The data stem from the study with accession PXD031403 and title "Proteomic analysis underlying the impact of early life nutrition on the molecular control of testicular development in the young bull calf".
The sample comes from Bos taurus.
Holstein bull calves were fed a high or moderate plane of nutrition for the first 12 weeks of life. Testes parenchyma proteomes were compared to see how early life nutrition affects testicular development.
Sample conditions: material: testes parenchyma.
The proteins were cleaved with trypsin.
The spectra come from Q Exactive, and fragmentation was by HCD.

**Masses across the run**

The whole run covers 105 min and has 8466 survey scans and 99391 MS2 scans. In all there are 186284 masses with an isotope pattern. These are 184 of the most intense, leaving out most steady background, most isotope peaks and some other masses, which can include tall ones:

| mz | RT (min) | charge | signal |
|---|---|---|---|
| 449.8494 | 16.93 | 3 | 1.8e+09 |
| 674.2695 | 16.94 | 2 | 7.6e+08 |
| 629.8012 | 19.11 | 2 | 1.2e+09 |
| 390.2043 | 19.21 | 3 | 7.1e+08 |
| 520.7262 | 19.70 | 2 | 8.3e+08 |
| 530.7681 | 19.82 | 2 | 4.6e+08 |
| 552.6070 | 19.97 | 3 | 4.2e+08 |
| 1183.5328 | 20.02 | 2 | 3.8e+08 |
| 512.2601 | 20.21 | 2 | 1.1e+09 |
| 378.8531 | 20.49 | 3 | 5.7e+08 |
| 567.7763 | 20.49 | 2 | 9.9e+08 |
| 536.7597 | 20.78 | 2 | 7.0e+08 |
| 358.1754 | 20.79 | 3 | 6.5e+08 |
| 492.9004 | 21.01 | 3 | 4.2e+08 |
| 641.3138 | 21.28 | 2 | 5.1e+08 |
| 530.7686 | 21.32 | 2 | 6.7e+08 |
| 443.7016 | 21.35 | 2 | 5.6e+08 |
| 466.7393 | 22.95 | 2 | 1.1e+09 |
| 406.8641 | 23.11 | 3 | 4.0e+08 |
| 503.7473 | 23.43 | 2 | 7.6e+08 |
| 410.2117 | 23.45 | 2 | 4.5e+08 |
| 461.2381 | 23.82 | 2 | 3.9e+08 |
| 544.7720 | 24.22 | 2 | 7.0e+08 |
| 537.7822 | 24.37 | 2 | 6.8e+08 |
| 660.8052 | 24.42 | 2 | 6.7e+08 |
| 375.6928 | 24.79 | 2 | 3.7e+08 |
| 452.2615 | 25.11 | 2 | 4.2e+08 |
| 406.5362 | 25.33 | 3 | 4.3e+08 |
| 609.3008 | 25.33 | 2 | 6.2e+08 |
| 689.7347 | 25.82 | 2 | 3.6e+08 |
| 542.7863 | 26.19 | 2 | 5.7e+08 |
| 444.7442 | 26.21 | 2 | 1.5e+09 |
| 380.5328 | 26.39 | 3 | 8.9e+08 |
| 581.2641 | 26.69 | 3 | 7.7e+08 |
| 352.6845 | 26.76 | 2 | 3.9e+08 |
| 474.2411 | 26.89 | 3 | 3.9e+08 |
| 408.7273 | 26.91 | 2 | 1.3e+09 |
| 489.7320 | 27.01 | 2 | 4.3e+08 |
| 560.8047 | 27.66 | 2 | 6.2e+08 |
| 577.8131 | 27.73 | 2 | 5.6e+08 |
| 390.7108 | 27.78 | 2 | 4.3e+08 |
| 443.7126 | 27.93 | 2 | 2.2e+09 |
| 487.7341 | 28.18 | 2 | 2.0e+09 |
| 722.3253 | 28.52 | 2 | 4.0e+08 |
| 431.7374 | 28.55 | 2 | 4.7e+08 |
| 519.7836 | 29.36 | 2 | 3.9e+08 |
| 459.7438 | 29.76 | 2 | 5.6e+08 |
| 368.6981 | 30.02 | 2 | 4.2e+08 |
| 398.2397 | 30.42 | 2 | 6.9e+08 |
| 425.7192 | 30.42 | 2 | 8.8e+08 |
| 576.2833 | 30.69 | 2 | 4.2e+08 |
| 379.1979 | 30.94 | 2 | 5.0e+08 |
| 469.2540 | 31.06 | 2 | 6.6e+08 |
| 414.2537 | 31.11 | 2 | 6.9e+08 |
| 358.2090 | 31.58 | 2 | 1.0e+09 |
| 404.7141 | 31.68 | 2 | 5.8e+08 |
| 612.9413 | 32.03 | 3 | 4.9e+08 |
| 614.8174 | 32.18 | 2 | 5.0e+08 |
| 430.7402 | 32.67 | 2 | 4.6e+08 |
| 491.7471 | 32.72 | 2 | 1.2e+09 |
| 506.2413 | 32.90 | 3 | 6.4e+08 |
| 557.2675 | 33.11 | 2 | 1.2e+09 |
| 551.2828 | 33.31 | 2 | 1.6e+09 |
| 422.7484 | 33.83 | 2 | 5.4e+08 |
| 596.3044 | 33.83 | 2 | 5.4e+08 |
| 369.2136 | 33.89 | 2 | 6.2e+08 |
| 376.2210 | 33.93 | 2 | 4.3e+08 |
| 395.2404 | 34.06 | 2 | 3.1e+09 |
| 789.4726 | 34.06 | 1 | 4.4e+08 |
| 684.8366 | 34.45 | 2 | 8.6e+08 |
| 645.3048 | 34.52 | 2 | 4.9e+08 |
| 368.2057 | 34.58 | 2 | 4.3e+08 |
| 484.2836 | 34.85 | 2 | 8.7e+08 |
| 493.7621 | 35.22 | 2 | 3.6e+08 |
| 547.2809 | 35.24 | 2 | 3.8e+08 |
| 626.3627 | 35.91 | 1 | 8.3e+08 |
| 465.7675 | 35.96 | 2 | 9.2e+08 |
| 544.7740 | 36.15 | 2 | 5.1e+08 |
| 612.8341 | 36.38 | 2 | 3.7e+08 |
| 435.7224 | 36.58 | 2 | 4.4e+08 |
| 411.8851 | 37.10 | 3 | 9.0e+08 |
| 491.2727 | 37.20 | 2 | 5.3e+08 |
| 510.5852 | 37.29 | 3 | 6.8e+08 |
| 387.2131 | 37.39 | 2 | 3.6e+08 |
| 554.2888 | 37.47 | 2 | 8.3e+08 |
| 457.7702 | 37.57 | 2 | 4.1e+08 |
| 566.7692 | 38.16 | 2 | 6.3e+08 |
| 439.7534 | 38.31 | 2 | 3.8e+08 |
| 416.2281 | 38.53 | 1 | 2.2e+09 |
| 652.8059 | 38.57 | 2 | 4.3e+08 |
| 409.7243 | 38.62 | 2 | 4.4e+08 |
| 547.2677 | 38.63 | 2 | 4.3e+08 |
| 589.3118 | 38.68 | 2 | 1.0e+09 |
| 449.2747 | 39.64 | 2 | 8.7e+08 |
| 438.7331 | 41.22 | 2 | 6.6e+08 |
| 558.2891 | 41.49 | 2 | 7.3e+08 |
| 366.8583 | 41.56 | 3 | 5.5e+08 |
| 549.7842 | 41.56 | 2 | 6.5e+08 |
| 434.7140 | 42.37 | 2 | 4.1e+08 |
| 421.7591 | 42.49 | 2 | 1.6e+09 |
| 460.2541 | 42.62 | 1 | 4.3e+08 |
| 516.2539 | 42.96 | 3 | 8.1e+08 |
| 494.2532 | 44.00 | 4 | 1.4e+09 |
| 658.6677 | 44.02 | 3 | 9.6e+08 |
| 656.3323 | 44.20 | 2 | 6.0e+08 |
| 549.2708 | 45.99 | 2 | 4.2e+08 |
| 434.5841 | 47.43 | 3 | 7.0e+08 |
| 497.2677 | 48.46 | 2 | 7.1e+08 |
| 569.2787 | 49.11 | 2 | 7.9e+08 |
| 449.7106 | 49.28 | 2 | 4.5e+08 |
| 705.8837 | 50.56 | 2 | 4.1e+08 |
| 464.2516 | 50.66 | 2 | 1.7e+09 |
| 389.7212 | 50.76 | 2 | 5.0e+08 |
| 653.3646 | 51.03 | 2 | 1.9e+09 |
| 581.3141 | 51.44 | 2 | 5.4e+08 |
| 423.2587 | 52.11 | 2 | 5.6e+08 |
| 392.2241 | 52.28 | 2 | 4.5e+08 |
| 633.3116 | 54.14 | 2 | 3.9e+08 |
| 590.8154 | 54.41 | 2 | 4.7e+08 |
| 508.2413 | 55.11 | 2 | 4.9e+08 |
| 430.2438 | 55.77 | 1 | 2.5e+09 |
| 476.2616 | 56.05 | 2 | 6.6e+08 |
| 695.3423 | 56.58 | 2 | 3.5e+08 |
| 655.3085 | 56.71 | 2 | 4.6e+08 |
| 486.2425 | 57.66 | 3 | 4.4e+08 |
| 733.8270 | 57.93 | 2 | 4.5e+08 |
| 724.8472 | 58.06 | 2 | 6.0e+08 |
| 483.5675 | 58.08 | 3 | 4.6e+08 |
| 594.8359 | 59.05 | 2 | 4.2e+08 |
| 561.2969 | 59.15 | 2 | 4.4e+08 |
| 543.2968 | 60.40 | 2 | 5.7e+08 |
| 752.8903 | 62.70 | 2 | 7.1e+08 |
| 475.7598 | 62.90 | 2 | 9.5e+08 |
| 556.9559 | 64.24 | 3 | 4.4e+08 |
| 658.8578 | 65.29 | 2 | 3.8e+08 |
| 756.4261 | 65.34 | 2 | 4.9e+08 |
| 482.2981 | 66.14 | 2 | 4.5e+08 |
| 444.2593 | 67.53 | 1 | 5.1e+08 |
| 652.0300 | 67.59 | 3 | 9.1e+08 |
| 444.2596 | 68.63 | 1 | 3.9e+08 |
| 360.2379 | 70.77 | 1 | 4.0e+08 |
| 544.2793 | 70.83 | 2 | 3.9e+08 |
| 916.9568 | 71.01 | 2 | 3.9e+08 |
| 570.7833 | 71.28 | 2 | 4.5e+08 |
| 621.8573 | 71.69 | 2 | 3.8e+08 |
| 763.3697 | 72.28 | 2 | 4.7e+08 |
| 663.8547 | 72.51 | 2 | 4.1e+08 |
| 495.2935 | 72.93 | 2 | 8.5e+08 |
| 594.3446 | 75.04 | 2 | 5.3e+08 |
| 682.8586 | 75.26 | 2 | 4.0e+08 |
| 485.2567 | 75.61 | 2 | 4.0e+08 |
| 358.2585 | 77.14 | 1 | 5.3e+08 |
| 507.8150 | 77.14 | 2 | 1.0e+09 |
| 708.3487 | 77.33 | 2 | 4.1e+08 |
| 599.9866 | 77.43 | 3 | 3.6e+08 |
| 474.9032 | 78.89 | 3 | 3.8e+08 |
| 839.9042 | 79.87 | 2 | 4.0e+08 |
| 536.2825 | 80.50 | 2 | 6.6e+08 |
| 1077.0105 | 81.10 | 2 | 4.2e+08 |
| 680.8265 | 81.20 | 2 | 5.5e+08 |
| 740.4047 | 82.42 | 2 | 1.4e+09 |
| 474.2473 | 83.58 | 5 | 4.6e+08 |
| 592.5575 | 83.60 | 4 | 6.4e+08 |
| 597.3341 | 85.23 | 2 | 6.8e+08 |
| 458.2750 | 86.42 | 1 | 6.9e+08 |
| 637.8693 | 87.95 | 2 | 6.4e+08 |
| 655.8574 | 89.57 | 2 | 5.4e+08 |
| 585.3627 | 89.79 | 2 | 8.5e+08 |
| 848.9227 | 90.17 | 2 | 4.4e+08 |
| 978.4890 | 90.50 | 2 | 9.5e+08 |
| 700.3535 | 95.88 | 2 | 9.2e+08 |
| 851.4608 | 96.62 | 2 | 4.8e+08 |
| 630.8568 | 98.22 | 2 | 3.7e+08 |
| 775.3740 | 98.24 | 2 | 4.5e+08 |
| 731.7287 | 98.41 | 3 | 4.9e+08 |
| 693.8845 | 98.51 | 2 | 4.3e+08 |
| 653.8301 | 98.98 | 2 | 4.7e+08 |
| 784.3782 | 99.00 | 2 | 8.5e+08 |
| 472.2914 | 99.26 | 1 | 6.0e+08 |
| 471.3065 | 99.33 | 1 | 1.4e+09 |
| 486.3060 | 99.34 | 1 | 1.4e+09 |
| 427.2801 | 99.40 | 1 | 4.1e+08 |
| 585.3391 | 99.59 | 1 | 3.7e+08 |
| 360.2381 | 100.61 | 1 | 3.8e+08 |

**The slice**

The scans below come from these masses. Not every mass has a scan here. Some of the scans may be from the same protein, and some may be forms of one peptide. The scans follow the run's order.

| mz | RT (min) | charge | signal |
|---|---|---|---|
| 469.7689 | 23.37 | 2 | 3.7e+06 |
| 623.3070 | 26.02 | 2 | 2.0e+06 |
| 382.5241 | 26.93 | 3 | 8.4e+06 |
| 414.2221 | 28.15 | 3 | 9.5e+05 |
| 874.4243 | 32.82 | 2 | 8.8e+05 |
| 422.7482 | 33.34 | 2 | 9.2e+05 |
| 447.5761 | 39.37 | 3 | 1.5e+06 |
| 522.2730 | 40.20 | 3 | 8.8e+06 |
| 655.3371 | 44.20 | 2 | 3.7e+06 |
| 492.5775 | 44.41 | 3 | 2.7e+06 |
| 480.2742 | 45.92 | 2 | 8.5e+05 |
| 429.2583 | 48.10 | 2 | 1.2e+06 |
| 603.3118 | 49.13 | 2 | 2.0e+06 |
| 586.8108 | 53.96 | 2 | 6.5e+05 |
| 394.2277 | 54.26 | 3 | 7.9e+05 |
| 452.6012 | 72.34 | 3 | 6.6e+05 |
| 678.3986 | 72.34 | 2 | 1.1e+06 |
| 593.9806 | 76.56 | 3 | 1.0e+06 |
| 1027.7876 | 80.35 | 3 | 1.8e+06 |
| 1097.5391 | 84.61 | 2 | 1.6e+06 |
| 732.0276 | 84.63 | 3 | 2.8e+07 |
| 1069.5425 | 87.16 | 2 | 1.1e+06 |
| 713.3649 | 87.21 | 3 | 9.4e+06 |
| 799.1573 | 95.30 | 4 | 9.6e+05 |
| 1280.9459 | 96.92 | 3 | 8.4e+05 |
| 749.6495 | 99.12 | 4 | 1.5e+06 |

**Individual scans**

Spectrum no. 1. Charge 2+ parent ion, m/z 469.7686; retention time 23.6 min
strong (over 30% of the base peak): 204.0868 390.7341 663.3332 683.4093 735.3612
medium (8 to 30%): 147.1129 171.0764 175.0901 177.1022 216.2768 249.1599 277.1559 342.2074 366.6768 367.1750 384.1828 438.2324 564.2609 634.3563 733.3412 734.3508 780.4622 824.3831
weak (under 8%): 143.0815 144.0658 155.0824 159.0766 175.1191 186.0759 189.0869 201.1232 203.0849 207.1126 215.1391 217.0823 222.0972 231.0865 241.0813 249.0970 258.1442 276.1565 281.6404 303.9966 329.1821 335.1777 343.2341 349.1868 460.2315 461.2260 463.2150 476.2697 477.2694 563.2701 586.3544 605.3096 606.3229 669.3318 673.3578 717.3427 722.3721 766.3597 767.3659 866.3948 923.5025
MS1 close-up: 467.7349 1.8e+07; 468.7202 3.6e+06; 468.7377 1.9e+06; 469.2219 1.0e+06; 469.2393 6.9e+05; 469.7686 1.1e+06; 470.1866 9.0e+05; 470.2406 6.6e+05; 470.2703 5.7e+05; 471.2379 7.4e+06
Rank 1: SAPPTAAPVK
Match probability: 99%
Protein: Calpastatin (CAST, A0A3Q1LI46)
Labelled peaks:
| m/z | ion |
|---|---|
| 147.1129 | y(1) |
| 159.0766 | b(2) |
| 342.2074 | y(7)(2+) |
| 343.2341 | y(3) |
| 390.7341 | y(8)(2+) |
| 438.2324 | int. PPTAA |
| 586.3544 | y(6) |
| 683.4093 | y(7) |
| 780.4622 | y(8) |

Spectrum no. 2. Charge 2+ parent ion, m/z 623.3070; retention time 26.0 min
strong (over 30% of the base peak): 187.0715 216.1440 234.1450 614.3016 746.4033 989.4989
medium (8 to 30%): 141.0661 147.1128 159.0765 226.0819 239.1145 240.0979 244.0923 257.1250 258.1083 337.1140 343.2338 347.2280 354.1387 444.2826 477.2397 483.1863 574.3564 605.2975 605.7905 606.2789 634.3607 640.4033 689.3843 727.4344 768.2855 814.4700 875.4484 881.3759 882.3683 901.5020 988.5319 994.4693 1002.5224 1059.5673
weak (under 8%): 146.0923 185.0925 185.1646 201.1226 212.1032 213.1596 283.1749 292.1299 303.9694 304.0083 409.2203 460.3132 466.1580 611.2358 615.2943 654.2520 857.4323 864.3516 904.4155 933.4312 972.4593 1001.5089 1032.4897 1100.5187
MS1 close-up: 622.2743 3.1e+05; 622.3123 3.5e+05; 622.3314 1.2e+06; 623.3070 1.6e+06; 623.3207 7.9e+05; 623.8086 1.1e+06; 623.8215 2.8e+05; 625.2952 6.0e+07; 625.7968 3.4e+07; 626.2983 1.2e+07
Rank 1: QQNEGDNIISK
Match probability: 99%
Protein: Thyroid hormone receptor interactor 11 (TRIP11, A0A3Q1MQ84)
Labelled peaks:
| m/z | ion |
|---|---|
| 147.1128 | y(1) |
| 201.1226 | int. IS |
| 226.0819 | int. NE-H2O |
| 234.1450 | y(2) |
| 239.1145 | b(2)-H2O |
| 240.0979 | b(2)-NH3 |
| 244.0923 | int. NE |
| 257.1250 | b(2) |
| 347.2280 | y(3) |
| 354.1387 | b(3)-NH3 |
| 460.3132 | y(4) |
| 483.1863 | b(4)-NH3 |
| 574.3564 | y(5) |
| 614.3016 | precursor-H2O(2+) |
| 654.2520 | b(6)-H2O |
| 689.3843 | y(6) |
| 746.4033 | y(7) |
| 768.2855 | b(7)-H2O |
| 857.4323 | y(8)-H2O |
| 875.4484 | y(8) |
| 881.3759 | b(8)-H2O |
| 972.4593 | y(9)-NH3 |
| 989.4989 | y(9) |
| 1100.5187 | y(10)-NH3 |
Likely also present: GEASSSSPVTPVK, charge 2, m/z 623.32; its peaks: b(2) 187.0715, b(3) 258.1083, y(3) 343.2338, y(4) 444.2826, y(6) 640.4033, y(7) 727.4344, y(8) 814.4700, y(9) 901.5020, y(10) 988.5319, y(11) 1059.5673

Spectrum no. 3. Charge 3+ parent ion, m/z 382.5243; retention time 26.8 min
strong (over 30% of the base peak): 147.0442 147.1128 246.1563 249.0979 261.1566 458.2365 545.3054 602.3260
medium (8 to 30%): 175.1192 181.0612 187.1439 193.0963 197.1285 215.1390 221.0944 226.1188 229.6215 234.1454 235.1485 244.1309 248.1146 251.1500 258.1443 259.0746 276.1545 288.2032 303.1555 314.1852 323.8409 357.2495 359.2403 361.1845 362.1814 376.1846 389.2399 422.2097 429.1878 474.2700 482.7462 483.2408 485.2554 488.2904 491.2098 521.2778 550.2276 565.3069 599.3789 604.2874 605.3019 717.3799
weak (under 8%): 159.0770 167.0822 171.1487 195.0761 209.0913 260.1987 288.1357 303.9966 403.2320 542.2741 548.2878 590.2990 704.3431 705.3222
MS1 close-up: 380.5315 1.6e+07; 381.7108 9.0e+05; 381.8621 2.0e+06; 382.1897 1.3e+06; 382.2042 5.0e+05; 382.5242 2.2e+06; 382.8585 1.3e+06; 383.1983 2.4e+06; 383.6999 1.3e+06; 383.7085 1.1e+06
Rank 1: YQHLLDDNK
Match probability: 99%
Protein: Calpastatin (CAST, A0A3Q1LI46)
Labelled peaks:
| m/z | ion |
|---|---|
| 147.1128 | y(1) |
| 244.1309 | y(2)-NH3 |
| 261.1566 | y(2) |
| 376.1846 | y(3) |
| 429.1878 | b(3) |
| 482.7462 | y(8)-H2O(2+) |
| 483.2408 | y(8)-NH3(2+) |
| 491.2098 | y(4) |
| 542.2741 | b(4) |
| 604.2874 | y(5) |
| 717.3799 | y(6) |
Likely also present: YGADALR, charge 2, m/z 383.20; its peaks: y(1) 175.1192, b(2) 221.0944, y(2) 288.2032, y(3) 359.2403, y(4) 474.2700, y(5) 545.3054, y(6) 602.3260

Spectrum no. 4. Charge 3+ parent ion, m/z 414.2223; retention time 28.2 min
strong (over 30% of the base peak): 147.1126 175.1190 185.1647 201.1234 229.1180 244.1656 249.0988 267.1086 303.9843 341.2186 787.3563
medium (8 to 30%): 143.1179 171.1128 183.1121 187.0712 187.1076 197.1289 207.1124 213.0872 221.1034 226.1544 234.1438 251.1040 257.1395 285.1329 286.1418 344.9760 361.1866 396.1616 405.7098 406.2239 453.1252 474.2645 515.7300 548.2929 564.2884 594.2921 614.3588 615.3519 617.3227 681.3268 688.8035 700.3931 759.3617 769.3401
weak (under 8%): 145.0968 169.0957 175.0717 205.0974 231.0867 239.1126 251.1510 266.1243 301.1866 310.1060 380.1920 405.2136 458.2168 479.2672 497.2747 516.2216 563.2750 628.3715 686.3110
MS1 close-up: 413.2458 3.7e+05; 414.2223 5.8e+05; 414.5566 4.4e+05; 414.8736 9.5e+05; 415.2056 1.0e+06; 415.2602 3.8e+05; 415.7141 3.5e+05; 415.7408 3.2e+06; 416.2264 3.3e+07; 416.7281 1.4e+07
Rank 1: LGERDDTIPPK
Match probability: 99%
Protein: Calpastatin (CAST, A0A3Q1LI46)
Labelled peaks:
| m/z | ion |
|---|---|
| 143.1179 | a(2) |
| 147.1126 | y(1) |
| 171.1128 | b(2) |
| 226.1544 | y(2)-H2O |
| 244.1656 | y(2) |
| 286.1418 | b(5)(2+) |
| 341.2186 | y(3) |
| 564.2884 | y(10)(2+) |
| 686.3110 | b(6) |
| 759.3617 | a(7) |
| 769.3401 | b(7)-H2O |
| 787.3563 | b(7) |

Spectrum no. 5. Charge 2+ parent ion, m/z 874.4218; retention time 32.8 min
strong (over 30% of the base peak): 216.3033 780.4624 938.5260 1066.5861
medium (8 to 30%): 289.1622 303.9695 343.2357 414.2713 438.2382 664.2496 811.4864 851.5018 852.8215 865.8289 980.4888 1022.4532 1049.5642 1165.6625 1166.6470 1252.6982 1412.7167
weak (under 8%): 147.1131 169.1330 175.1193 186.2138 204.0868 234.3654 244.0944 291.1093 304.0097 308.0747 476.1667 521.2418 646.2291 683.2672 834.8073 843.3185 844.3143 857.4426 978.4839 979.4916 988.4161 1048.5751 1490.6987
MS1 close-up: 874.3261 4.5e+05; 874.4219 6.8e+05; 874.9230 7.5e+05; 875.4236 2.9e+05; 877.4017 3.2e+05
Against scan 1, this peptide measures about 809.31 Da heavier. Recurring here: that scan's y(1), y(3) and y(8).
Rank 1: TSM[+15.9949]C[+57.0215]SVQSAPPTAAPVK
Match probability: 99%
Protein: Calpastatin (CAST, A0A3Q1LI46)
Labelled peaks:
| m/z | ion |
|---|---|
| 147.1131 | y(1) |
| 308.0747 | int. M[+15.9949]C[+57.0215] |
| 343.2357 | y(3) |
| 414.2713 | y(4) |
| 438.2382 | int. PPTAA |
| 664.2496 | b(6)-H2O |
| 780.4624 | y(8) |
| 851.5018 | y(9) |
| 938.5260 | y(10) |
| 1048.5751 | y(11)-H2O |
| 1049.5642 | y(11)-NH3 |
| 1066.5861 | y(11) |
| 1165.6625 | y(12) |
| 1252.6982 | y(13) |
| 1412.7167 | y(14) |

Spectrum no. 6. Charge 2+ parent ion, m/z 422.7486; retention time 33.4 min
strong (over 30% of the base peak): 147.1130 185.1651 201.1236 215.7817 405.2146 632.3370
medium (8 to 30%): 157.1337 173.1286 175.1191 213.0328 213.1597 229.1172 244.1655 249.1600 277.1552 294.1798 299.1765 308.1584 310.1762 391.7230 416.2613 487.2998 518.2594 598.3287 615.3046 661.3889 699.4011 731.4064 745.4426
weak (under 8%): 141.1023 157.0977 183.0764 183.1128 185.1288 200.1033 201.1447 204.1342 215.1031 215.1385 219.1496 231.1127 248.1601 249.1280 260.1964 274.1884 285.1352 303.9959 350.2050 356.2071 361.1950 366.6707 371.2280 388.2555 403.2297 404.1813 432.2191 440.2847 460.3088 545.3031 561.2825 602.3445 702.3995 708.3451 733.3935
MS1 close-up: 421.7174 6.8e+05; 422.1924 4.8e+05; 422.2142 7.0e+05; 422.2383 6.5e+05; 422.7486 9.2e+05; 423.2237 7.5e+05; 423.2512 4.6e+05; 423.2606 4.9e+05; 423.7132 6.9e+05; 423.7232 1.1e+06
Rank 1: LVSLQER
Match probability: 90%
Protein: Thyroid hormone receptor interactor 11 (TRIP11, A0A3Q1MQ84)
Labelled peaks:
| m/z | ion |
|---|---|
| 175.1191 | y(1) |
| 185.1651 | a(2) |
| 213.1597 | b(2) |
| 308.1584 | y(5)-NH3(2+) |
| 432.2191 | y(3) |
| 545.3031 | y(4) |
| 615.3046 | y(5)-NH3 |
| 632.3370 | y(5) |
| 731.4064 | y(6) |

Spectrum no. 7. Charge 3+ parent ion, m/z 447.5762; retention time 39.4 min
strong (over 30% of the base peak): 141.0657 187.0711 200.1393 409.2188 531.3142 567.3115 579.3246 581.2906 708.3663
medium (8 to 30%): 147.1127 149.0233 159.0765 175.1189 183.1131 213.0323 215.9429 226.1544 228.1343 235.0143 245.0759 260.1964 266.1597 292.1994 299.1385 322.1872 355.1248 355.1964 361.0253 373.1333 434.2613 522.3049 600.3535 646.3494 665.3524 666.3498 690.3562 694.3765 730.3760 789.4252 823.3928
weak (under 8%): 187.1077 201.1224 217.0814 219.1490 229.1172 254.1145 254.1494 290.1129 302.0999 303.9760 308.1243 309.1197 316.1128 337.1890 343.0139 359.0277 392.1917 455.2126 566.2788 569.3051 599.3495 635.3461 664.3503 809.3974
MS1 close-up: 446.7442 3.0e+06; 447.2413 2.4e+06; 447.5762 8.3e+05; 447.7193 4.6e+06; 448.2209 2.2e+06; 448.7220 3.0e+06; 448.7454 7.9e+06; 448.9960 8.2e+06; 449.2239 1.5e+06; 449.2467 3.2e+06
Rank 1: KPEPELDPSSIK at M+1
Match probability: 99%
Protein: Calpastatin (CAST, A0A3Q1LI46)
Labelled peaks:
| m/z | ion |
|---|---|
| 147.1127 | y(1) |
| 226.1544 | b(2) |
| 260.1964 | y(2) |
| 266.1597 | y(5)(2+) |
| 337.1890 | b(3)-H2O |
| 355.1964 | b(3) |
| 434.2613 | y(4) |
| 531.3142 | y(5) |
| 581.2906 | b(5) |
| 694.3765 | b(6) |
| 809.3974 | b(7) |

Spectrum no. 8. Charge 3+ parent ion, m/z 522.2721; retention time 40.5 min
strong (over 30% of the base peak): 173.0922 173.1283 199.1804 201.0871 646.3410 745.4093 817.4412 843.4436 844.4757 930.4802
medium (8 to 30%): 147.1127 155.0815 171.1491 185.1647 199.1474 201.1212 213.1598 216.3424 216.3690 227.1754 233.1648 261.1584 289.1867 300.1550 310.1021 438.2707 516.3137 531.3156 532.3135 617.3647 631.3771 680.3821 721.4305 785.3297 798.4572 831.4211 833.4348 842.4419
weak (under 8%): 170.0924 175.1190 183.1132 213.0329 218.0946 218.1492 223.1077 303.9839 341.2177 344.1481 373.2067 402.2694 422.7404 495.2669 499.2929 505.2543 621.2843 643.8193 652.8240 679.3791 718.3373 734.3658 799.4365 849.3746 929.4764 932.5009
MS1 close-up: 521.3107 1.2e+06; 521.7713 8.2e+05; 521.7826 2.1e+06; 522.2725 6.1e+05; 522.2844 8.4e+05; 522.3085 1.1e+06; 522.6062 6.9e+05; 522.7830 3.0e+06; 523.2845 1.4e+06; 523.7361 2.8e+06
Rank 1: FLETESHPSVPPPK
Match probability: 90%
Protein: Thyroid hormone receptor interactor 11 (TRIP11, A0A3Q1MQ84)
Labelled peaks:
| m/z | ion |
|---|---|
| 147.1127 | y(1) |
| 233.1648 | a(2) |
| 261.1584 | b(2) |
| 341.2177 | y(3) |
| 438.2707 | y(4) |
| 643.8193 | y(12)-H2O(2+) |
| 652.8240 | y(12)(2+) |
| 721.4305 | y(7) |

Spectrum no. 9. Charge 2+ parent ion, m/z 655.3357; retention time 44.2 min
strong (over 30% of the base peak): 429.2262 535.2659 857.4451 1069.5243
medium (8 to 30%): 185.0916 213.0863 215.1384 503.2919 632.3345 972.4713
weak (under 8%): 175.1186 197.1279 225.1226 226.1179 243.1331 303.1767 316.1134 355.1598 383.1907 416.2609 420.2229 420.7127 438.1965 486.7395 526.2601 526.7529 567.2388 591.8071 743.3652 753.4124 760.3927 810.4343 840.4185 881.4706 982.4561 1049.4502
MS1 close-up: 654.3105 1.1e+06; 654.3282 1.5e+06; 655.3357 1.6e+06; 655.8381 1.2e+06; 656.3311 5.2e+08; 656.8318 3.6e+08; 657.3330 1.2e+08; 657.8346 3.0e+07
Rank 1: EEGIAGPPPDSLK
Match probability: 75%
Next best: another sequence or form (25%)
Protein: Calpastatin (CAST, A0A3Q1LI46), if the peptide is right
Labelled peaks:
| m/z | ion |
|---|---|
| 316.1134 | b(3) |
| 753.4124 | y(7) |
| 810.4343 | y(8) |
| 881.4706 | y(9) |

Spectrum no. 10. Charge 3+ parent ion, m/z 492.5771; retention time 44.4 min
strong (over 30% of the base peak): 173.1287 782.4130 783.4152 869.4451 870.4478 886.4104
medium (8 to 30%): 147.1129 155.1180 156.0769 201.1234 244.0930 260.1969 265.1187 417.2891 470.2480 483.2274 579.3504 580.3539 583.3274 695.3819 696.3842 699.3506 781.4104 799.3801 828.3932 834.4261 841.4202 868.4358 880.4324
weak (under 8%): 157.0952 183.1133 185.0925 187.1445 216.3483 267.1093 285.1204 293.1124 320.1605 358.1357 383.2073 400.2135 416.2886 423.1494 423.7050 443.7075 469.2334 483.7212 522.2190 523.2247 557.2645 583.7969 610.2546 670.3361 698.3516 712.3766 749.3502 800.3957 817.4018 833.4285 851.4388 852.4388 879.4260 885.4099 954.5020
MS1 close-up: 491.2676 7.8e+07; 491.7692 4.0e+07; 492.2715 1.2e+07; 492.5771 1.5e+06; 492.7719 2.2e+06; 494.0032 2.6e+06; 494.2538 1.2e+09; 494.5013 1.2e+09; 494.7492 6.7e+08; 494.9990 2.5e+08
Rank 1: YEQTIEELSHAR
Match probability: 90%
Protein: Thyroid hormone receptor interactor 11 (TRIP11, A0A3Q1MQ84)
Labelled peaks:
| m/z | ion |
|---|---|
| 265.1187 | a(2) |
| 293.1124 | b(2) |
| 469.2334 | y(8)-NH3(2+) |
| 470.2480 | y(4) |
| 522.2190 | b(4) |
| 583.3274 | y(5) |
| 583.7969 | y(10)-NH3(2+) |
| 712.3766 | y(6) |
| 841.4202 | y(7) |
| 954.5020 | y(8) |

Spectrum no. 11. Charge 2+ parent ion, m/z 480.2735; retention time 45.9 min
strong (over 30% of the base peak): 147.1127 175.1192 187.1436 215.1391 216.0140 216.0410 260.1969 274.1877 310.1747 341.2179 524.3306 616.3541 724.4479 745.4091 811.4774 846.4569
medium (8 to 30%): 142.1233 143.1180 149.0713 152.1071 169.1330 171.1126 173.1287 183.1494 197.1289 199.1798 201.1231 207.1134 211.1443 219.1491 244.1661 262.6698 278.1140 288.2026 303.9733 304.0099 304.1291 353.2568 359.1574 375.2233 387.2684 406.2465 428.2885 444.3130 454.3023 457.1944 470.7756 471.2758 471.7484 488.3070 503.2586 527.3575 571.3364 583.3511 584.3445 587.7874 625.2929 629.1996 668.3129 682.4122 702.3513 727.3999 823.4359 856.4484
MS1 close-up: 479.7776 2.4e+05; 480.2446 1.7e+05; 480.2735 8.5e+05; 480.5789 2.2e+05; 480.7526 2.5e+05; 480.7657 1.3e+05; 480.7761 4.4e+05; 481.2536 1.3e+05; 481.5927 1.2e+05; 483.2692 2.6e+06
Rank 1: LTEQLDLK
Match probability: 99%
Protein: Thyroid hormone receptor interactor 11 (TRIP11, A0A3Q1MQ84)
Labelled peaks:
| m/z | ion |
|---|---|
| 147.1127 | y(1) |
| 187.1436 | a(2) |
| 197.1289 | b(2)-H2O |
| 215.1391 | b(2) |
| 260.1969 | y(2) |
| 359.1574 | int. TEQ |
| 375.2233 | y(3) |
| 488.3070 | y(4) |
| 727.3999 | y(6)-H2O |
| 745.4091 | y(6) |
| 846.4569 | y(7) |

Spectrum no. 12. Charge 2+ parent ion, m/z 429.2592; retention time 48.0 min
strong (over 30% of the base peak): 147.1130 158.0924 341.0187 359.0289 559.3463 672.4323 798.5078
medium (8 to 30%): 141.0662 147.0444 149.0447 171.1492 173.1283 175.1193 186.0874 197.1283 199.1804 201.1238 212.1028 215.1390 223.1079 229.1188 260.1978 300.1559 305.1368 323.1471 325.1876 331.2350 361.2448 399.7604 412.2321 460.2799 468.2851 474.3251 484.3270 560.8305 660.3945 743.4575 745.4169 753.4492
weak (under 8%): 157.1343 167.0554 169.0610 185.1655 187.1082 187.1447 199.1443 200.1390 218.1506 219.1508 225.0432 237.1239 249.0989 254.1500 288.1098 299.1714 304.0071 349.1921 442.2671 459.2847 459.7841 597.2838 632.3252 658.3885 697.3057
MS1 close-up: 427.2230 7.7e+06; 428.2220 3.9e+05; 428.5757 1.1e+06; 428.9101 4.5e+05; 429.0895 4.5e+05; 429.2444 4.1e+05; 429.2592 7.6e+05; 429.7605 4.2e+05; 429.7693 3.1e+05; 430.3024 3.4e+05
Rank 1: NAIVEALK
Match probability: 99%
Protein: Thyroid hormone receptor interactor 11 (TRIP11, A0A3Q1MQ84)
Labelled peaks:
| m/z | ion |
|---|---|
| 147.1130 | y(1) |
| 158.0924 | a(2) |
| 169.0610 | b(2)-NH3 |
| 186.0874 | b(2) |
| 260.1978 | y(2) |
| 299.1714 | b(3) |
| 300.1559 | int. VEA |
| 331.2350 | y(3) |
| 442.2671 | y(4)-H2O |
| 460.2799 | y(4) |
| 559.3463 | y(5) |
| 672.4323 | y(6) |

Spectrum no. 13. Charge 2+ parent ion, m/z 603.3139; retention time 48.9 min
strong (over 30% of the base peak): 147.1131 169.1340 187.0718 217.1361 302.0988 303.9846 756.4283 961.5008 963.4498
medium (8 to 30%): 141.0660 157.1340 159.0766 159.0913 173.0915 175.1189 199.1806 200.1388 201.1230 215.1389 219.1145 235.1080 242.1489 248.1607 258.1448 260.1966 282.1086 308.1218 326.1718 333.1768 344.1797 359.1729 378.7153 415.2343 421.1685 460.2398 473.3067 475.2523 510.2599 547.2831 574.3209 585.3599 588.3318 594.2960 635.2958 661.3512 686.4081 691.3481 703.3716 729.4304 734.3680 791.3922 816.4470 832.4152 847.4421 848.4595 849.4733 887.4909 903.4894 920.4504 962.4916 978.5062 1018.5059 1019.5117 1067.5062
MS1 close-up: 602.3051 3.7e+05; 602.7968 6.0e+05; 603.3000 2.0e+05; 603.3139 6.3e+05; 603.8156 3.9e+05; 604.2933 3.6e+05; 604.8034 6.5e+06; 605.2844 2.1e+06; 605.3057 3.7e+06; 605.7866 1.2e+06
Rank 1: LMNLVNSTEGK
Match probability: 98%
Protein: Thyroid hormone receptor interactor 11 (TRIP11, A0A3Q1MQ84)
Labelled peaks:
| m/z | ion |
|---|---|
| 147.1131 | y(1) |
| 217.1361 | a(2) |
| 333.1768 | y(3) |
| 359.1729 | b(3) |
| 635.2958 | y(6) |
| 734.3680 | y(7) |
| 847.4421 | y(8) |
| 961.5008 | y(9) |

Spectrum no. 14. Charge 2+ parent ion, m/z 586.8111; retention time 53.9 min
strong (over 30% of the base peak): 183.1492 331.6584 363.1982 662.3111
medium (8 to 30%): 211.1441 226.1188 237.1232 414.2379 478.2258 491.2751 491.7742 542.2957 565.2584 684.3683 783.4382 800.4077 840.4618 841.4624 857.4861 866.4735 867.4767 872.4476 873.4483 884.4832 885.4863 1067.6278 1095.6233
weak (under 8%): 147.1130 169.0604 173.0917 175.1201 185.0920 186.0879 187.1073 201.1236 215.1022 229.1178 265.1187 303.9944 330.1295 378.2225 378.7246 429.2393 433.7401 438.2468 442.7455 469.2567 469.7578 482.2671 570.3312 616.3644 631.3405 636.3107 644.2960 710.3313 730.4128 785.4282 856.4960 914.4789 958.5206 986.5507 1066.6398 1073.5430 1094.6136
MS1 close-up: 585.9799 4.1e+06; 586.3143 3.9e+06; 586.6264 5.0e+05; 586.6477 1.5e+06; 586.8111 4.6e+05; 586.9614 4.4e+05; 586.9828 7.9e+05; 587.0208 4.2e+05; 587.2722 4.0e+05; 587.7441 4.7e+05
Rank 1: VDDLVEQLNK
Match probability: 90%
Protein: Thyroid hormone receptor interactor 11 (TRIP11, A0A3Q1MQ84)
Labelled peaks:
| m/z | ion |
|---|---|
| 147.1130 | y(1) |
| 187.1073 | a(2) |
| 215.1022 | b(2) |
| 330.1295 | b(3) |
| 631.3405 | y(5) |
| 730.4128 | y(6) |
| 958.5206 | y(8) |
| 1073.5430 | y(9) |
Likely also present: IGRIEDVTPIPSDSTR, charge 3, m/z 585.98; its peaks: y(1) 175.1201, y(3) 363.1982, y(4) 478.2258, y(5) 565.2584, y(6) 662.3111, b(6) 684.3683, b(7) 783.4382, y(8) 872.4476, b(8) 884.4832, b(10) 1094.6136

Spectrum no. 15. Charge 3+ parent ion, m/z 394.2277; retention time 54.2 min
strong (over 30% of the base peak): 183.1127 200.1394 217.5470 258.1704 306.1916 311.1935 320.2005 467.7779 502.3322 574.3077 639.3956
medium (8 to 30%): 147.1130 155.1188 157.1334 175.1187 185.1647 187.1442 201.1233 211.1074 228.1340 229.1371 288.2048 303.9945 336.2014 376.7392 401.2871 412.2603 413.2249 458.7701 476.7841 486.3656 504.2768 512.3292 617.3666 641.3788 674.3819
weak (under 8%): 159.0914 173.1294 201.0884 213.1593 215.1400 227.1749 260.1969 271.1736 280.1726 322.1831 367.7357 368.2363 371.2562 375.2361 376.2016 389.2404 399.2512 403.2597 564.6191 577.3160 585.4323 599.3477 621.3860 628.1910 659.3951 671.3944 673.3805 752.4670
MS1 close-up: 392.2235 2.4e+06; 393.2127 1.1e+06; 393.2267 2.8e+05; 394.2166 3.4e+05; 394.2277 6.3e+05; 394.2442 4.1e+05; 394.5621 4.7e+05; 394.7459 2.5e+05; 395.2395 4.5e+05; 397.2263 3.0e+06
Rank 1: EVEAIHTILR
Match probability: 99%
Protein: Thyroid hormone receptor interactor 11 (TRIP11, A0A3Q1MQ84)
Labelled peaks:
| m/z | ion |
|---|---|
| 175.1187 | y(1) |
| 201.1233 | a(2) |
| 211.1074 | b(2)-H2O |
| 271.1736 | y(2)-NH3 |
| 288.2048 | y(2) |
| 311.1935 | y(5)-H2O(2+) |
| 320.2005 | y(5)(2+) |
| 367.7357 | y(6)-H2O(2+) |
| 368.2363 | y(6)-NH3(2+) |
| 376.7392 | y(6)(2+) |
| 401.2871 | y(3) |
| 403.2597 | y(7)-H2O(2+) |
| 412.2603 | y(7)(2+) |
| 467.7779 | y(8)-H2O(2+) |
| 476.7841 | y(8)(2+) |
| 502.3322 | y(4) |
| 621.3860 | y(5)-H2O |
| 639.3956 | y(5) |
| 752.4670 | y(6) |

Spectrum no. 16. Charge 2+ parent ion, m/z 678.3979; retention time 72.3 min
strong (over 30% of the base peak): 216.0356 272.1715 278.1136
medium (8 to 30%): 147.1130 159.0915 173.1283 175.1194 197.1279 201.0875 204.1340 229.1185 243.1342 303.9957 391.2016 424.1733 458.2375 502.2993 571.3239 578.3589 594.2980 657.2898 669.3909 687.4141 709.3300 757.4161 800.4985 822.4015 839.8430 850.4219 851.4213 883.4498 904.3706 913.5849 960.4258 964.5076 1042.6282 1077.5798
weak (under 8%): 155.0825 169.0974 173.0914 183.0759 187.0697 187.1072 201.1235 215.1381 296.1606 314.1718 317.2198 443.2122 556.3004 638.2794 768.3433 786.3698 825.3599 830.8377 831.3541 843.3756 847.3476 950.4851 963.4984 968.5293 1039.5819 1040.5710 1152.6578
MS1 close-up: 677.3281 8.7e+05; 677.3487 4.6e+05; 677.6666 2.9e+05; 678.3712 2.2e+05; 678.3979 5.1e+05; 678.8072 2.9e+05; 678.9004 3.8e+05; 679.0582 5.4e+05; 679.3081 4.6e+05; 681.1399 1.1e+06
Rank 1: EALELLK[+57.0215]NAIGK
Match probability: 90%
Protein: Alpha-enolase (ENO1, Q9XSJ4)
Labelled peaks:
| m/z | ion |
|---|---|
| 147.1130 | y(1) |
| 173.0914 | a(2) |
| 183.0759 | b(2)-H2O |
| 187.1072 | y(2)-NH3 |
| 201.0875 | b(2) |
| 204.1340 | y(2) |
| 296.1606 | b(3)-H2O |
| 314.1718 | b(3) |
| 317.2198 | y(3) |
| 443.2122 | b(4) |
| 502.2993 | y(5) |
| 556.3004 | b(5) |
| 578.3589 | y(10)(2+) |
| 669.3909 | b(6) |
| 687.4141 | y(6) |
| 800.4985 | y(7) |
| 913.5849 | y(8) |
| 968.5293 | b(8) |
| 1039.5819 | b(9) |
| 1042.6282 | y(9) |
| 1152.6578 | b(10) |

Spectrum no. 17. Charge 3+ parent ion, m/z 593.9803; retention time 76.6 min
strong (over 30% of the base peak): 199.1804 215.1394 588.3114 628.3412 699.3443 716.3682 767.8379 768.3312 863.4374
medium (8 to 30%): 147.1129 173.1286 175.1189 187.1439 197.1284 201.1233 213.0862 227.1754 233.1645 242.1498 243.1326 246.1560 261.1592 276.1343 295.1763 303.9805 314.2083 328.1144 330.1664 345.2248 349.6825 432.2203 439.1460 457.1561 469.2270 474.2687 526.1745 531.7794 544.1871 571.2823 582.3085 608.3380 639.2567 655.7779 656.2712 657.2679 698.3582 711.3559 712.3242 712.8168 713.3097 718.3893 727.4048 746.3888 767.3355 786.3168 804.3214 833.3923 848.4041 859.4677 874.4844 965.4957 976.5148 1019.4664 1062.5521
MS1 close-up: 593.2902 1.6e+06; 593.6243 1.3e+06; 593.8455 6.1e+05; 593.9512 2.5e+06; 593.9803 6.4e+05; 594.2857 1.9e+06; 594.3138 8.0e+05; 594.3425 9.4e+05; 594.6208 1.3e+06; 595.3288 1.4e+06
Rank 1: PSRYITPDELANLYK
Match probability: 45%
Next best: another sequence or form (55%)
Protein: Alpha-enolase (ENO1, Q9XSJ4), if the peptide is right
Labelled peaks:
| m/z | ion |
|---|---|
| 147.1129 | y(1) |
| 531.7794 | y(9)(2+) |
| 582.3085 | y(10)(2+) |
| 588.3114 | precursor-NH3(3+) |
| 608.3380 | y(5) |
| 718.3893 | b(6) |
| 965.4957 | y(8) |
| 1062.5521 | y(9) |

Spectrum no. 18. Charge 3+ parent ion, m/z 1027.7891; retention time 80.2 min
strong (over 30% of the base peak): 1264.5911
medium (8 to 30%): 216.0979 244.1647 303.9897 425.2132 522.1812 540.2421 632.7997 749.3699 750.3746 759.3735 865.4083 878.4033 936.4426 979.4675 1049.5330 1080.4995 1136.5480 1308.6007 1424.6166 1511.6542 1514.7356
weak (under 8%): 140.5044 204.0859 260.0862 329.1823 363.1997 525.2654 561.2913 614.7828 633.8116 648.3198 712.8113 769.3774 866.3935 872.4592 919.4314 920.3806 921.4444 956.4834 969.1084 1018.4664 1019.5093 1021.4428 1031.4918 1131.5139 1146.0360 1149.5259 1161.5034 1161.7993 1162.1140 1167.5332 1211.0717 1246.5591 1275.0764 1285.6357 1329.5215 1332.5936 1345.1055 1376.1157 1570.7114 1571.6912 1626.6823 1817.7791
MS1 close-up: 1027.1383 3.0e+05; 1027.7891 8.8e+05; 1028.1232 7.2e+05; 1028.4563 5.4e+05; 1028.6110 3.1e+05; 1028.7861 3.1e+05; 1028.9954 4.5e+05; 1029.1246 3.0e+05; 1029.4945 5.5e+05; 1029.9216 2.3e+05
Rank 1: PAGAQDPIDALSGDFDSC[+57.0215]PSTTETSTDTPK
Match probability: 99%
Protein: Calpastatin (CAST, A0A3Q1LI46)
Labelled peaks:
| m/z | ion |
|---|---|
| 244.1647 | y(2) |
| 260.0862 | int. SGD |
| 329.1823 | int. ALSG |
| 425.2132 | b(5) |
| 540.2421 | b(6) |
| 561.2913 | y(5) |
| 632.7997 | y(12)(2+) |
| 648.3198 | y(6) |
| 712.8113 | y(13)(2+) |
| 749.3699 | y(7) |
| 750.3746 | b(8) |
| 865.4083 | b(9) |
| 878.4033 | y(8) |
| 919.4314 | b(10)-NH3 |
| 936.4426 | b(10) |
| 979.4675 | y(9) |
| 1049.5330 | b(11) |
| 1080.4995 | y(10) |
| 1136.5480 | b(12) |
| 1149.5259 | y(11)-H2O |
| 1167.5332 | y(11) |
| 1246.5591 | y(12)-H2O |
| 1264.5911 | y(12) |
| 1308.6007 | b(14) |
| 1424.6166 | y(13) |
| 1511.6542 | y(14) |
| 1570.7114 | b(16) |
| 1626.6823 | y(15) |
| 1817.7791 | b(18) |

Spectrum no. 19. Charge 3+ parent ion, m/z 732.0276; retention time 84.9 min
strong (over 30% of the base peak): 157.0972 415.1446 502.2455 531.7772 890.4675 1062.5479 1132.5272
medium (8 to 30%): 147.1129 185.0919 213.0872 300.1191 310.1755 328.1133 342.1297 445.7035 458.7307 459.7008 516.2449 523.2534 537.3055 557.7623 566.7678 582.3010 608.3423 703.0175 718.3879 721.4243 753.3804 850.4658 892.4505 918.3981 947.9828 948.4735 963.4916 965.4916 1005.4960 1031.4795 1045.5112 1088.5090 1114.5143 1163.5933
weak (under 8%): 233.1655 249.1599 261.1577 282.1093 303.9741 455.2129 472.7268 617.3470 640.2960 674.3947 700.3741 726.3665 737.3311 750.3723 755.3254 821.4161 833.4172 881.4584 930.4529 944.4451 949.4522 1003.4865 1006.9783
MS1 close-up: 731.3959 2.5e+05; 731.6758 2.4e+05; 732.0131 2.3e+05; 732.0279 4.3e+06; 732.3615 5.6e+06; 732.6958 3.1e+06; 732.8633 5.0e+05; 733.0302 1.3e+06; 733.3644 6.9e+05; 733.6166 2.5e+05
Rank 1: SPDDPSRYITPDELANLYK
Match probability: 99%
Protein: Alpha-enolase (ENO1, Q9XSJ4)
Labelled peaks:
| m/z | ion |
|---|---|
| 147.1129 | y(1) |
| 157.0972 | a(2) |
| 185.0919 | b(2) |
| 213.0872 | int. PD |
| 282.1093 | b(3)-H2O |
| 300.1191 | b(3) |
| 310.1755 | y(2) |
| 328.1133 | int. PDD |
| 342.1297 | int. PDE |
| 415.1446 | b(4) |
| 455.2129 | int. PDEL |
| 459.7008 | b(8)(2+) |
| 516.2449 | b(9)(2+) |
| 531.7772 | y(9)(2+) |
| 537.3055 | y(4) |
| 557.7623 | b(10)-H2O(2+) |
| 566.7678 | b(10)(2+) |
| 582.3010 | y(10)(2+) |
| 608.3423 | y(5) |
| 640.2960 | int. PDELAN |
| 703.0175 | y(18)(3+) |
| 718.3879 | int. PSRYIT |
| 721.4243 | y(6) |
| 737.3311 | b(13)(2+) |
| 755.3254 | b(7) |
| 850.4658 | y(7) |
| 881.4584 | y(15)-H2O(2+) |
| 890.4675 | y(15)(2+) |
| 918.3981 | b(8) |
| 947.9828 | y(16)(2+) |
| 948.4735 | y(8)-NH3 |
| 965.4916 | y(8) |
| 1003.4865 | a(9) |
| 1005.4960 | y(17)(2+) |
| 1031.4795 | b(9) |
| 1045.5112 | y(9)-NH3 |
| 1062.5479 | y(9) |
| 1114.5143 | b(10)-H2O |
| 1132.5272 | b(10) |
| 1163.5933 | y(10) |

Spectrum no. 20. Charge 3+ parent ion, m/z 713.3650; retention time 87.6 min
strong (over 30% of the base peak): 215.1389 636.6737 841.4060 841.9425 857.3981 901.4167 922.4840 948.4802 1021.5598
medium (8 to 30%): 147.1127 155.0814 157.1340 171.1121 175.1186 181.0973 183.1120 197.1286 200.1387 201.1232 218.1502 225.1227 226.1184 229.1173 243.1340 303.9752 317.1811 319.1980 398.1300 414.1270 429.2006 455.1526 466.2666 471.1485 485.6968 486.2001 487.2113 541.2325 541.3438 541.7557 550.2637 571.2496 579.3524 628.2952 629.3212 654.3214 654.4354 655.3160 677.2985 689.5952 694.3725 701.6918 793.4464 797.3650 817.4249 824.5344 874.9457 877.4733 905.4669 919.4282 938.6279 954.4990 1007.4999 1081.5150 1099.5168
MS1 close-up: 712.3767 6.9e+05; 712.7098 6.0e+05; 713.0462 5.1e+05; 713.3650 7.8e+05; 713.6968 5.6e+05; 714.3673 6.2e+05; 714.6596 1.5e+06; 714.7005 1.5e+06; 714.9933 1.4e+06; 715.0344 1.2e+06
Rank 1: EIFDSRGNPTVEVDLFTAK
Match probability: 99%
Protein: Alpha-enolase (ENO1, Q9XSJ4)
Labelled peaks:
| m/z | ion |
|---|---|
| 147.1127 | y(1) |
| 200.1387 | y(2)-H2O |
| 201.1232 | y(2)-NH3 |
| 215.1389 | a(2) |
| 218.1502 | y(2) |
| 225.1227 | b(2)-H2O |
| 229.1173 | int. VE |
| 243.1340 | b(2) |
| 319.1980 | y(3) |
| 466.2666 | y(4) |
| 550.2637 | b(10)-H2O(2+) |
| 579.3524 | y(5) |
| 694.3725 | y(6) |
| 793.4464 | y(7) |
| 817.4249 | y(15)(2+) |
| 874.9457 | y(16)(2+) |
| 901.4167 | b(8)-H2O |
| 905.4669 | y(8)-NH3 |
| 919.4282 | b(8) |
| 922.4840 | y(8) |
| 948.4802 | y(17)(2+) |
| 1021.5598 | y(9) |
| 1099.5168 | b(10)-H2O |

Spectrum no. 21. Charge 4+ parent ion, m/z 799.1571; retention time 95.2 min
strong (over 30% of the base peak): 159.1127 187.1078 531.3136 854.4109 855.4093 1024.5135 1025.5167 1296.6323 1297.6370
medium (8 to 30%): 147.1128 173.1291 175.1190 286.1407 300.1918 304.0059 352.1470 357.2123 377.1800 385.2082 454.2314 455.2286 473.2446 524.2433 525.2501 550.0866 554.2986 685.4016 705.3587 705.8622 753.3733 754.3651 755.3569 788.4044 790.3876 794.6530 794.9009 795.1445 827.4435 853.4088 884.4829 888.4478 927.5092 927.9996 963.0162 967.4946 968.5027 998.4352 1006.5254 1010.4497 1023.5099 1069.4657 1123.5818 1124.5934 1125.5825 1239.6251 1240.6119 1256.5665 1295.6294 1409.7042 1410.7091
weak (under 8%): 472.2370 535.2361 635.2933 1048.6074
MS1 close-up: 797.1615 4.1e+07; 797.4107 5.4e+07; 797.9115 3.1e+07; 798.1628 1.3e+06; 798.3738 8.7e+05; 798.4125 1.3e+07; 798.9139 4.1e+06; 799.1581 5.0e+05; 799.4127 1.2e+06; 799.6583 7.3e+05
Rank 1: DAMTEHALEALSASLGTRKPEPELDPSSIK
Match probability: 90%
Protein: Calpastatin (CAST, A0A3Q1LI46)
Labelled peaks:
| m/z | ion |
|---|---|
| 147.1128 | y(1) |
| 385.2082 | int. ALEA |
| 531.3136 | y(5) |
| 535.2361 | b(10)(2+) |
| 635.2933 | b(12)(2+) |
| 790.3876 | b(16)-H2O(2+) |
| 794.6530 | precursor-H2O(4+) |
| 794.9009 | precursor-NH3(4+) |
| 795.1445 | precursor-NH3(4+) 13C |
| 827.4435 | y(15)(2+) |
| 888.4478 | b(25)(3+) |
| 927.5092 | y(17)(2+) |
| 963.0162 | y(18)(2+) |
| 967.4946 | y(9)-H2O |
| 968.5027 | y(9)-NH3 |
| 998.4352 | b(9) |
| 1006.5254 | y(19)(2+) |
| 1069.4657 | b(10) |

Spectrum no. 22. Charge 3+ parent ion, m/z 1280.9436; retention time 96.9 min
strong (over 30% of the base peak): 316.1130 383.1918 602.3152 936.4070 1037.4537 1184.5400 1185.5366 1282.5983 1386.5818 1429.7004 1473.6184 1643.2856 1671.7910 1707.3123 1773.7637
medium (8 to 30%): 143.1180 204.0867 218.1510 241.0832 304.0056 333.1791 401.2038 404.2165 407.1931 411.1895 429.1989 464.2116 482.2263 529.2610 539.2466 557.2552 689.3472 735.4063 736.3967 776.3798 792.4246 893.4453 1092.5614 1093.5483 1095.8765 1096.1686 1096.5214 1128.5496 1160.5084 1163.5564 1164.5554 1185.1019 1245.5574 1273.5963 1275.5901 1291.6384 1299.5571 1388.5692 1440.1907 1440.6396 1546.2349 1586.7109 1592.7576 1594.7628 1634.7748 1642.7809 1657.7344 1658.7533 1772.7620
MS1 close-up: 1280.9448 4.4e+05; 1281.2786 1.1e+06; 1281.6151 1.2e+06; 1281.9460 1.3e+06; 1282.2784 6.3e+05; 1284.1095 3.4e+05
Rank 1: EEGIAGPPPDSLKPLGPNDAIDALSSDFTC[+57.0215]SSPTADAK
Match probability: 98%
Protein: Calpastatin (CAST, A0A3Q1LI46)
Labelled peaks:
| m/z | ion |
|---|---|
| 218.1510 | y(2) |
| 241.0832 | b(2)-H2O |
| 316.1130 | b(3) |
| 333.1791 | y(3) |
| 401.2038 | a(4) |
| 404.2165 | y(4) |
| 407.1931 | int. PPPD |
| 411.1895 | b(4)-H2O |
| 429.1989 | b(4) |
| 482.2263 | b(5)-H2O |
| 529.2610 | a(6) |
| 539.2466 | b(6)-H2O |
| 557.2552 | b(6) |
| 602.3152 | y(6) |
| 689.3472 | y(7) |
| 776.3798 | y(8) |
| 936.4070 | y(9) |
| 1037.4537 | y(10) |
| 1092.5614 | b(22)(2+) |
| 1163.5564 | b(12) |
| 1164.5554 | b(12) 13C |
| 1184.5400 | y(11) |
| 1185.5366 | y(11) 13C |
| 1275.5901 | y(25)(2+) |
| 1291.6384 | b(13) |
| 1299.5571 | y(12) |
| 1386.5818 | y(13) |
| 1473.6184 | y(14) |
| 1586.7109 | y(15) |
| 1642.7809 | y(32)(2+) |
| 1643.2856 | y(32)(2+) 13C |
| 1657.7344 | y(16) |
| 1772.7620 | y(17) |
| 1773.7637 | y(17) 13C |

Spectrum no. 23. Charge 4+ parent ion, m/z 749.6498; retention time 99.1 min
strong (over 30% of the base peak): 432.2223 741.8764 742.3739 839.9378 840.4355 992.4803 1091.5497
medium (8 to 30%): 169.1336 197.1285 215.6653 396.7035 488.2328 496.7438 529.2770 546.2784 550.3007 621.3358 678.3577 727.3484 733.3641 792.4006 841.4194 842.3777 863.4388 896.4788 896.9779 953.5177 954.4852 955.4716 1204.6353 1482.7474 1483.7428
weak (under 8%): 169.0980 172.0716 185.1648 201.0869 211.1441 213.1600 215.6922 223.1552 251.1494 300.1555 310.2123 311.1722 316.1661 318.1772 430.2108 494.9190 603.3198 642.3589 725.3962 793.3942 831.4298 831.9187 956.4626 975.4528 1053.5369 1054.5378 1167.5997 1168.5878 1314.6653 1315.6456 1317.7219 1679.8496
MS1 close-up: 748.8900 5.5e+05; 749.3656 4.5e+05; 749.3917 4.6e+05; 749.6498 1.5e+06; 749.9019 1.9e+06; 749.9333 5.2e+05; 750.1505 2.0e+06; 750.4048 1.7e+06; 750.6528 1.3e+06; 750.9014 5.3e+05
Rank 1: HIADLAGNAEVILPVPAFNVINGGSHAGNK
Match probability: 99%
Protein: Alpha-enolase (ENO1, Q9XSJ4)
Labelled peaks:
| m/z | ion |
|---|---|
| 169.0980 | int. PA |
| 169.1336 | int. PV-CO |
| 172.0716 | int. GN |
| 185.1648 | int. VI-CO |
| 197.1285 | int. PV |
| 201.0869 | int. AE |
| 211.1441 | int. LP |
| 213.1600 | int. VI |
| 223.1552 | a(2) |
| 251.1494 | b(2) |
| 300.1555 | int. IAD |
| 310.2123 | int. LPV |
| 311.1722 | b(6)(2+) |
| 316.1661 | int. PAF |
| 318.1772 | y(3) |
| 396.7035 | b(8)(2+) |
| 430.2108 | int. PAFN |
| 432.2223 | b(9)(2+) |
| 488.2328 | b(10)-NH3(2+) |
| 494.9190 | y(15)(3+) |
| 496.7438 | b(10)(2+) |
| 529.2770 | int. PAFNV |
| 546.2784 | b(11)(2+) |
| 550.3007 | b(5) |
| 603.3198 | b(6)-H2O |
| 621.3358 | b(6) |
| 642.3589 | int. PAFNVI |
| 678.3577 | b(7) |
| 727.3484 | y(8) |
| 733.3641 | y(15)-NH3(2+) |
| 741.8764 | y(15)(2+) |
| 742.3739 | y(15)(2+) 13C |
| 792.4006 | b(8) |
| 831.4298 | y(17)-NH3(2+) |
| 839.9378 | y(17)(2+) |
| 840.4355 | y(17)(2+) 13C |
| 863.4388 | b(9) |
| 896.4788 | y(18)(2+) |
| 896.9779 | y(18)(2+) 13C |
| 953.5177 | y(29)(3+) |
| 954.4852 | y(10) |
| 975.4528 | b(10)-NH3 |
| 992.4803 | b(10) |
| 1053.5369 | y(11) |
| 1091.5497 | b(11) |
| 1204.6353 | b(12) |
| 1314.6653 | y(13) |
| 1317.7219 | b(13) |
| 1482.7474 | y(15) |
| 1483.7428 | y(15) 13C |

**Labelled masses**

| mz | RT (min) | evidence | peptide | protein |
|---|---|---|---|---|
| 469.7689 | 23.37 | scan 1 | SAPPTAAPVK | CAST |
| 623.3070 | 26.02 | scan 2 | QQNEGDNIISK | TRIP11 |
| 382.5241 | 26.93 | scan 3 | YQHLLDDNK | CAST |
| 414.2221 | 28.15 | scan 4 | LGERDDTIPPK | CAST |
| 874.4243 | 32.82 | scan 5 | TSM[+15.9949]C[+57.0215]SVQSAPPTAAPVK | CAST |
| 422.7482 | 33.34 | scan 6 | LVSLQER | TRIP11 |
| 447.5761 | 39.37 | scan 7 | KPEPELDPSSIK at M+1 | CAST |
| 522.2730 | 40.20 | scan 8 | FLETESHPSVPPPK | TRIP11 |
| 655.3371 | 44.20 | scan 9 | EEGIAGPPPDSLK (uncertain) | CAST, if the peptide is right |
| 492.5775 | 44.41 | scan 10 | YEQTIEELSHAR | TRIP11 |
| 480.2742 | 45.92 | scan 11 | LTEQLDLK | TRIP11 |
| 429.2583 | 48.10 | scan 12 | NAIVEALK | TRIP11 |
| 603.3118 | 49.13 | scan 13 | LMNLVNSTEGK | TRIP11 |
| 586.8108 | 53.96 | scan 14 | VDDLVEQLNK | TRIP11 |
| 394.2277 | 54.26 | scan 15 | EVEAIHTILR | TRIP11 |
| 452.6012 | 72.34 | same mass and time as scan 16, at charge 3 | EALELLK[+57.0215]NAIGK | ENO1 |
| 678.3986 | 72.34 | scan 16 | EALELLK[+57.0215]NAIGK | ENO1 |
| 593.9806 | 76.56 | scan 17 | PSRYITPDELANLYK (only a guess) | ENO1, if the peptide is right |
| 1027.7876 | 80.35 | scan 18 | PAGAQDPIDALSGDFDSC[+57.0215]PSTTETSTDTPK | CAST |
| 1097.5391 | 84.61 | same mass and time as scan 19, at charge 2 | SPDDPSRYITPDELANLYK | ENO1 |
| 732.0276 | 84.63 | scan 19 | SPDDPSRYITPDELANLYK | ENO1 |
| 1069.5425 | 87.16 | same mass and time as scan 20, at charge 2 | EIFDSRGNPTVEVDLFTAK | ENO1 |
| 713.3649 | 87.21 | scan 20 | EIFDSRGNPTVEVDLFTAK | ENO1 |
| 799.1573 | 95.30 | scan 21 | DAMTEHALEALSASLGTRKPEPELDPSSIK | CAST |
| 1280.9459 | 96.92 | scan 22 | EEGIAGPPPDSLKPLGPNDAIDALSSDFTC[+57.0215]SSPTADAK | CAST |
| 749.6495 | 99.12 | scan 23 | HIADLAGNAEVILPVPAFNVINGGSHAGNK | ENO1 |

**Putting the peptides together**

- Scans 1, 3, 4, 5, 7, 18, 21 and 22: 8 peptides of Calpastatin (CAST, A0A3Q1LI46). These scans cover residues 344-381, 417-446, 543-559, 741-760 and 779-808 of its 848 residues. Scan 9 may belong here too.
- Scans 2, 6, 8, 10, 11, 12, 13, 14 and 15: 9 peptides of Thyroid hormone receptor interactor 11 (TRIP11, A0A3Q1MQ84). These scans cover residues 55-64, 520-530, 584-593, 707-714, 738-749, 1712-1718, 1732-1739, 1764-1774 and 1863-1876 of its 1975 residues.
- Scans 16, 19, 20 and 23: 4 peptides of Alpha-enolase (ENO1, Q9XSJ4). These scans cover residues 10-28, 133-162, 222-233 and 263-281 of its 434 residues. Scan 17 may belong here too.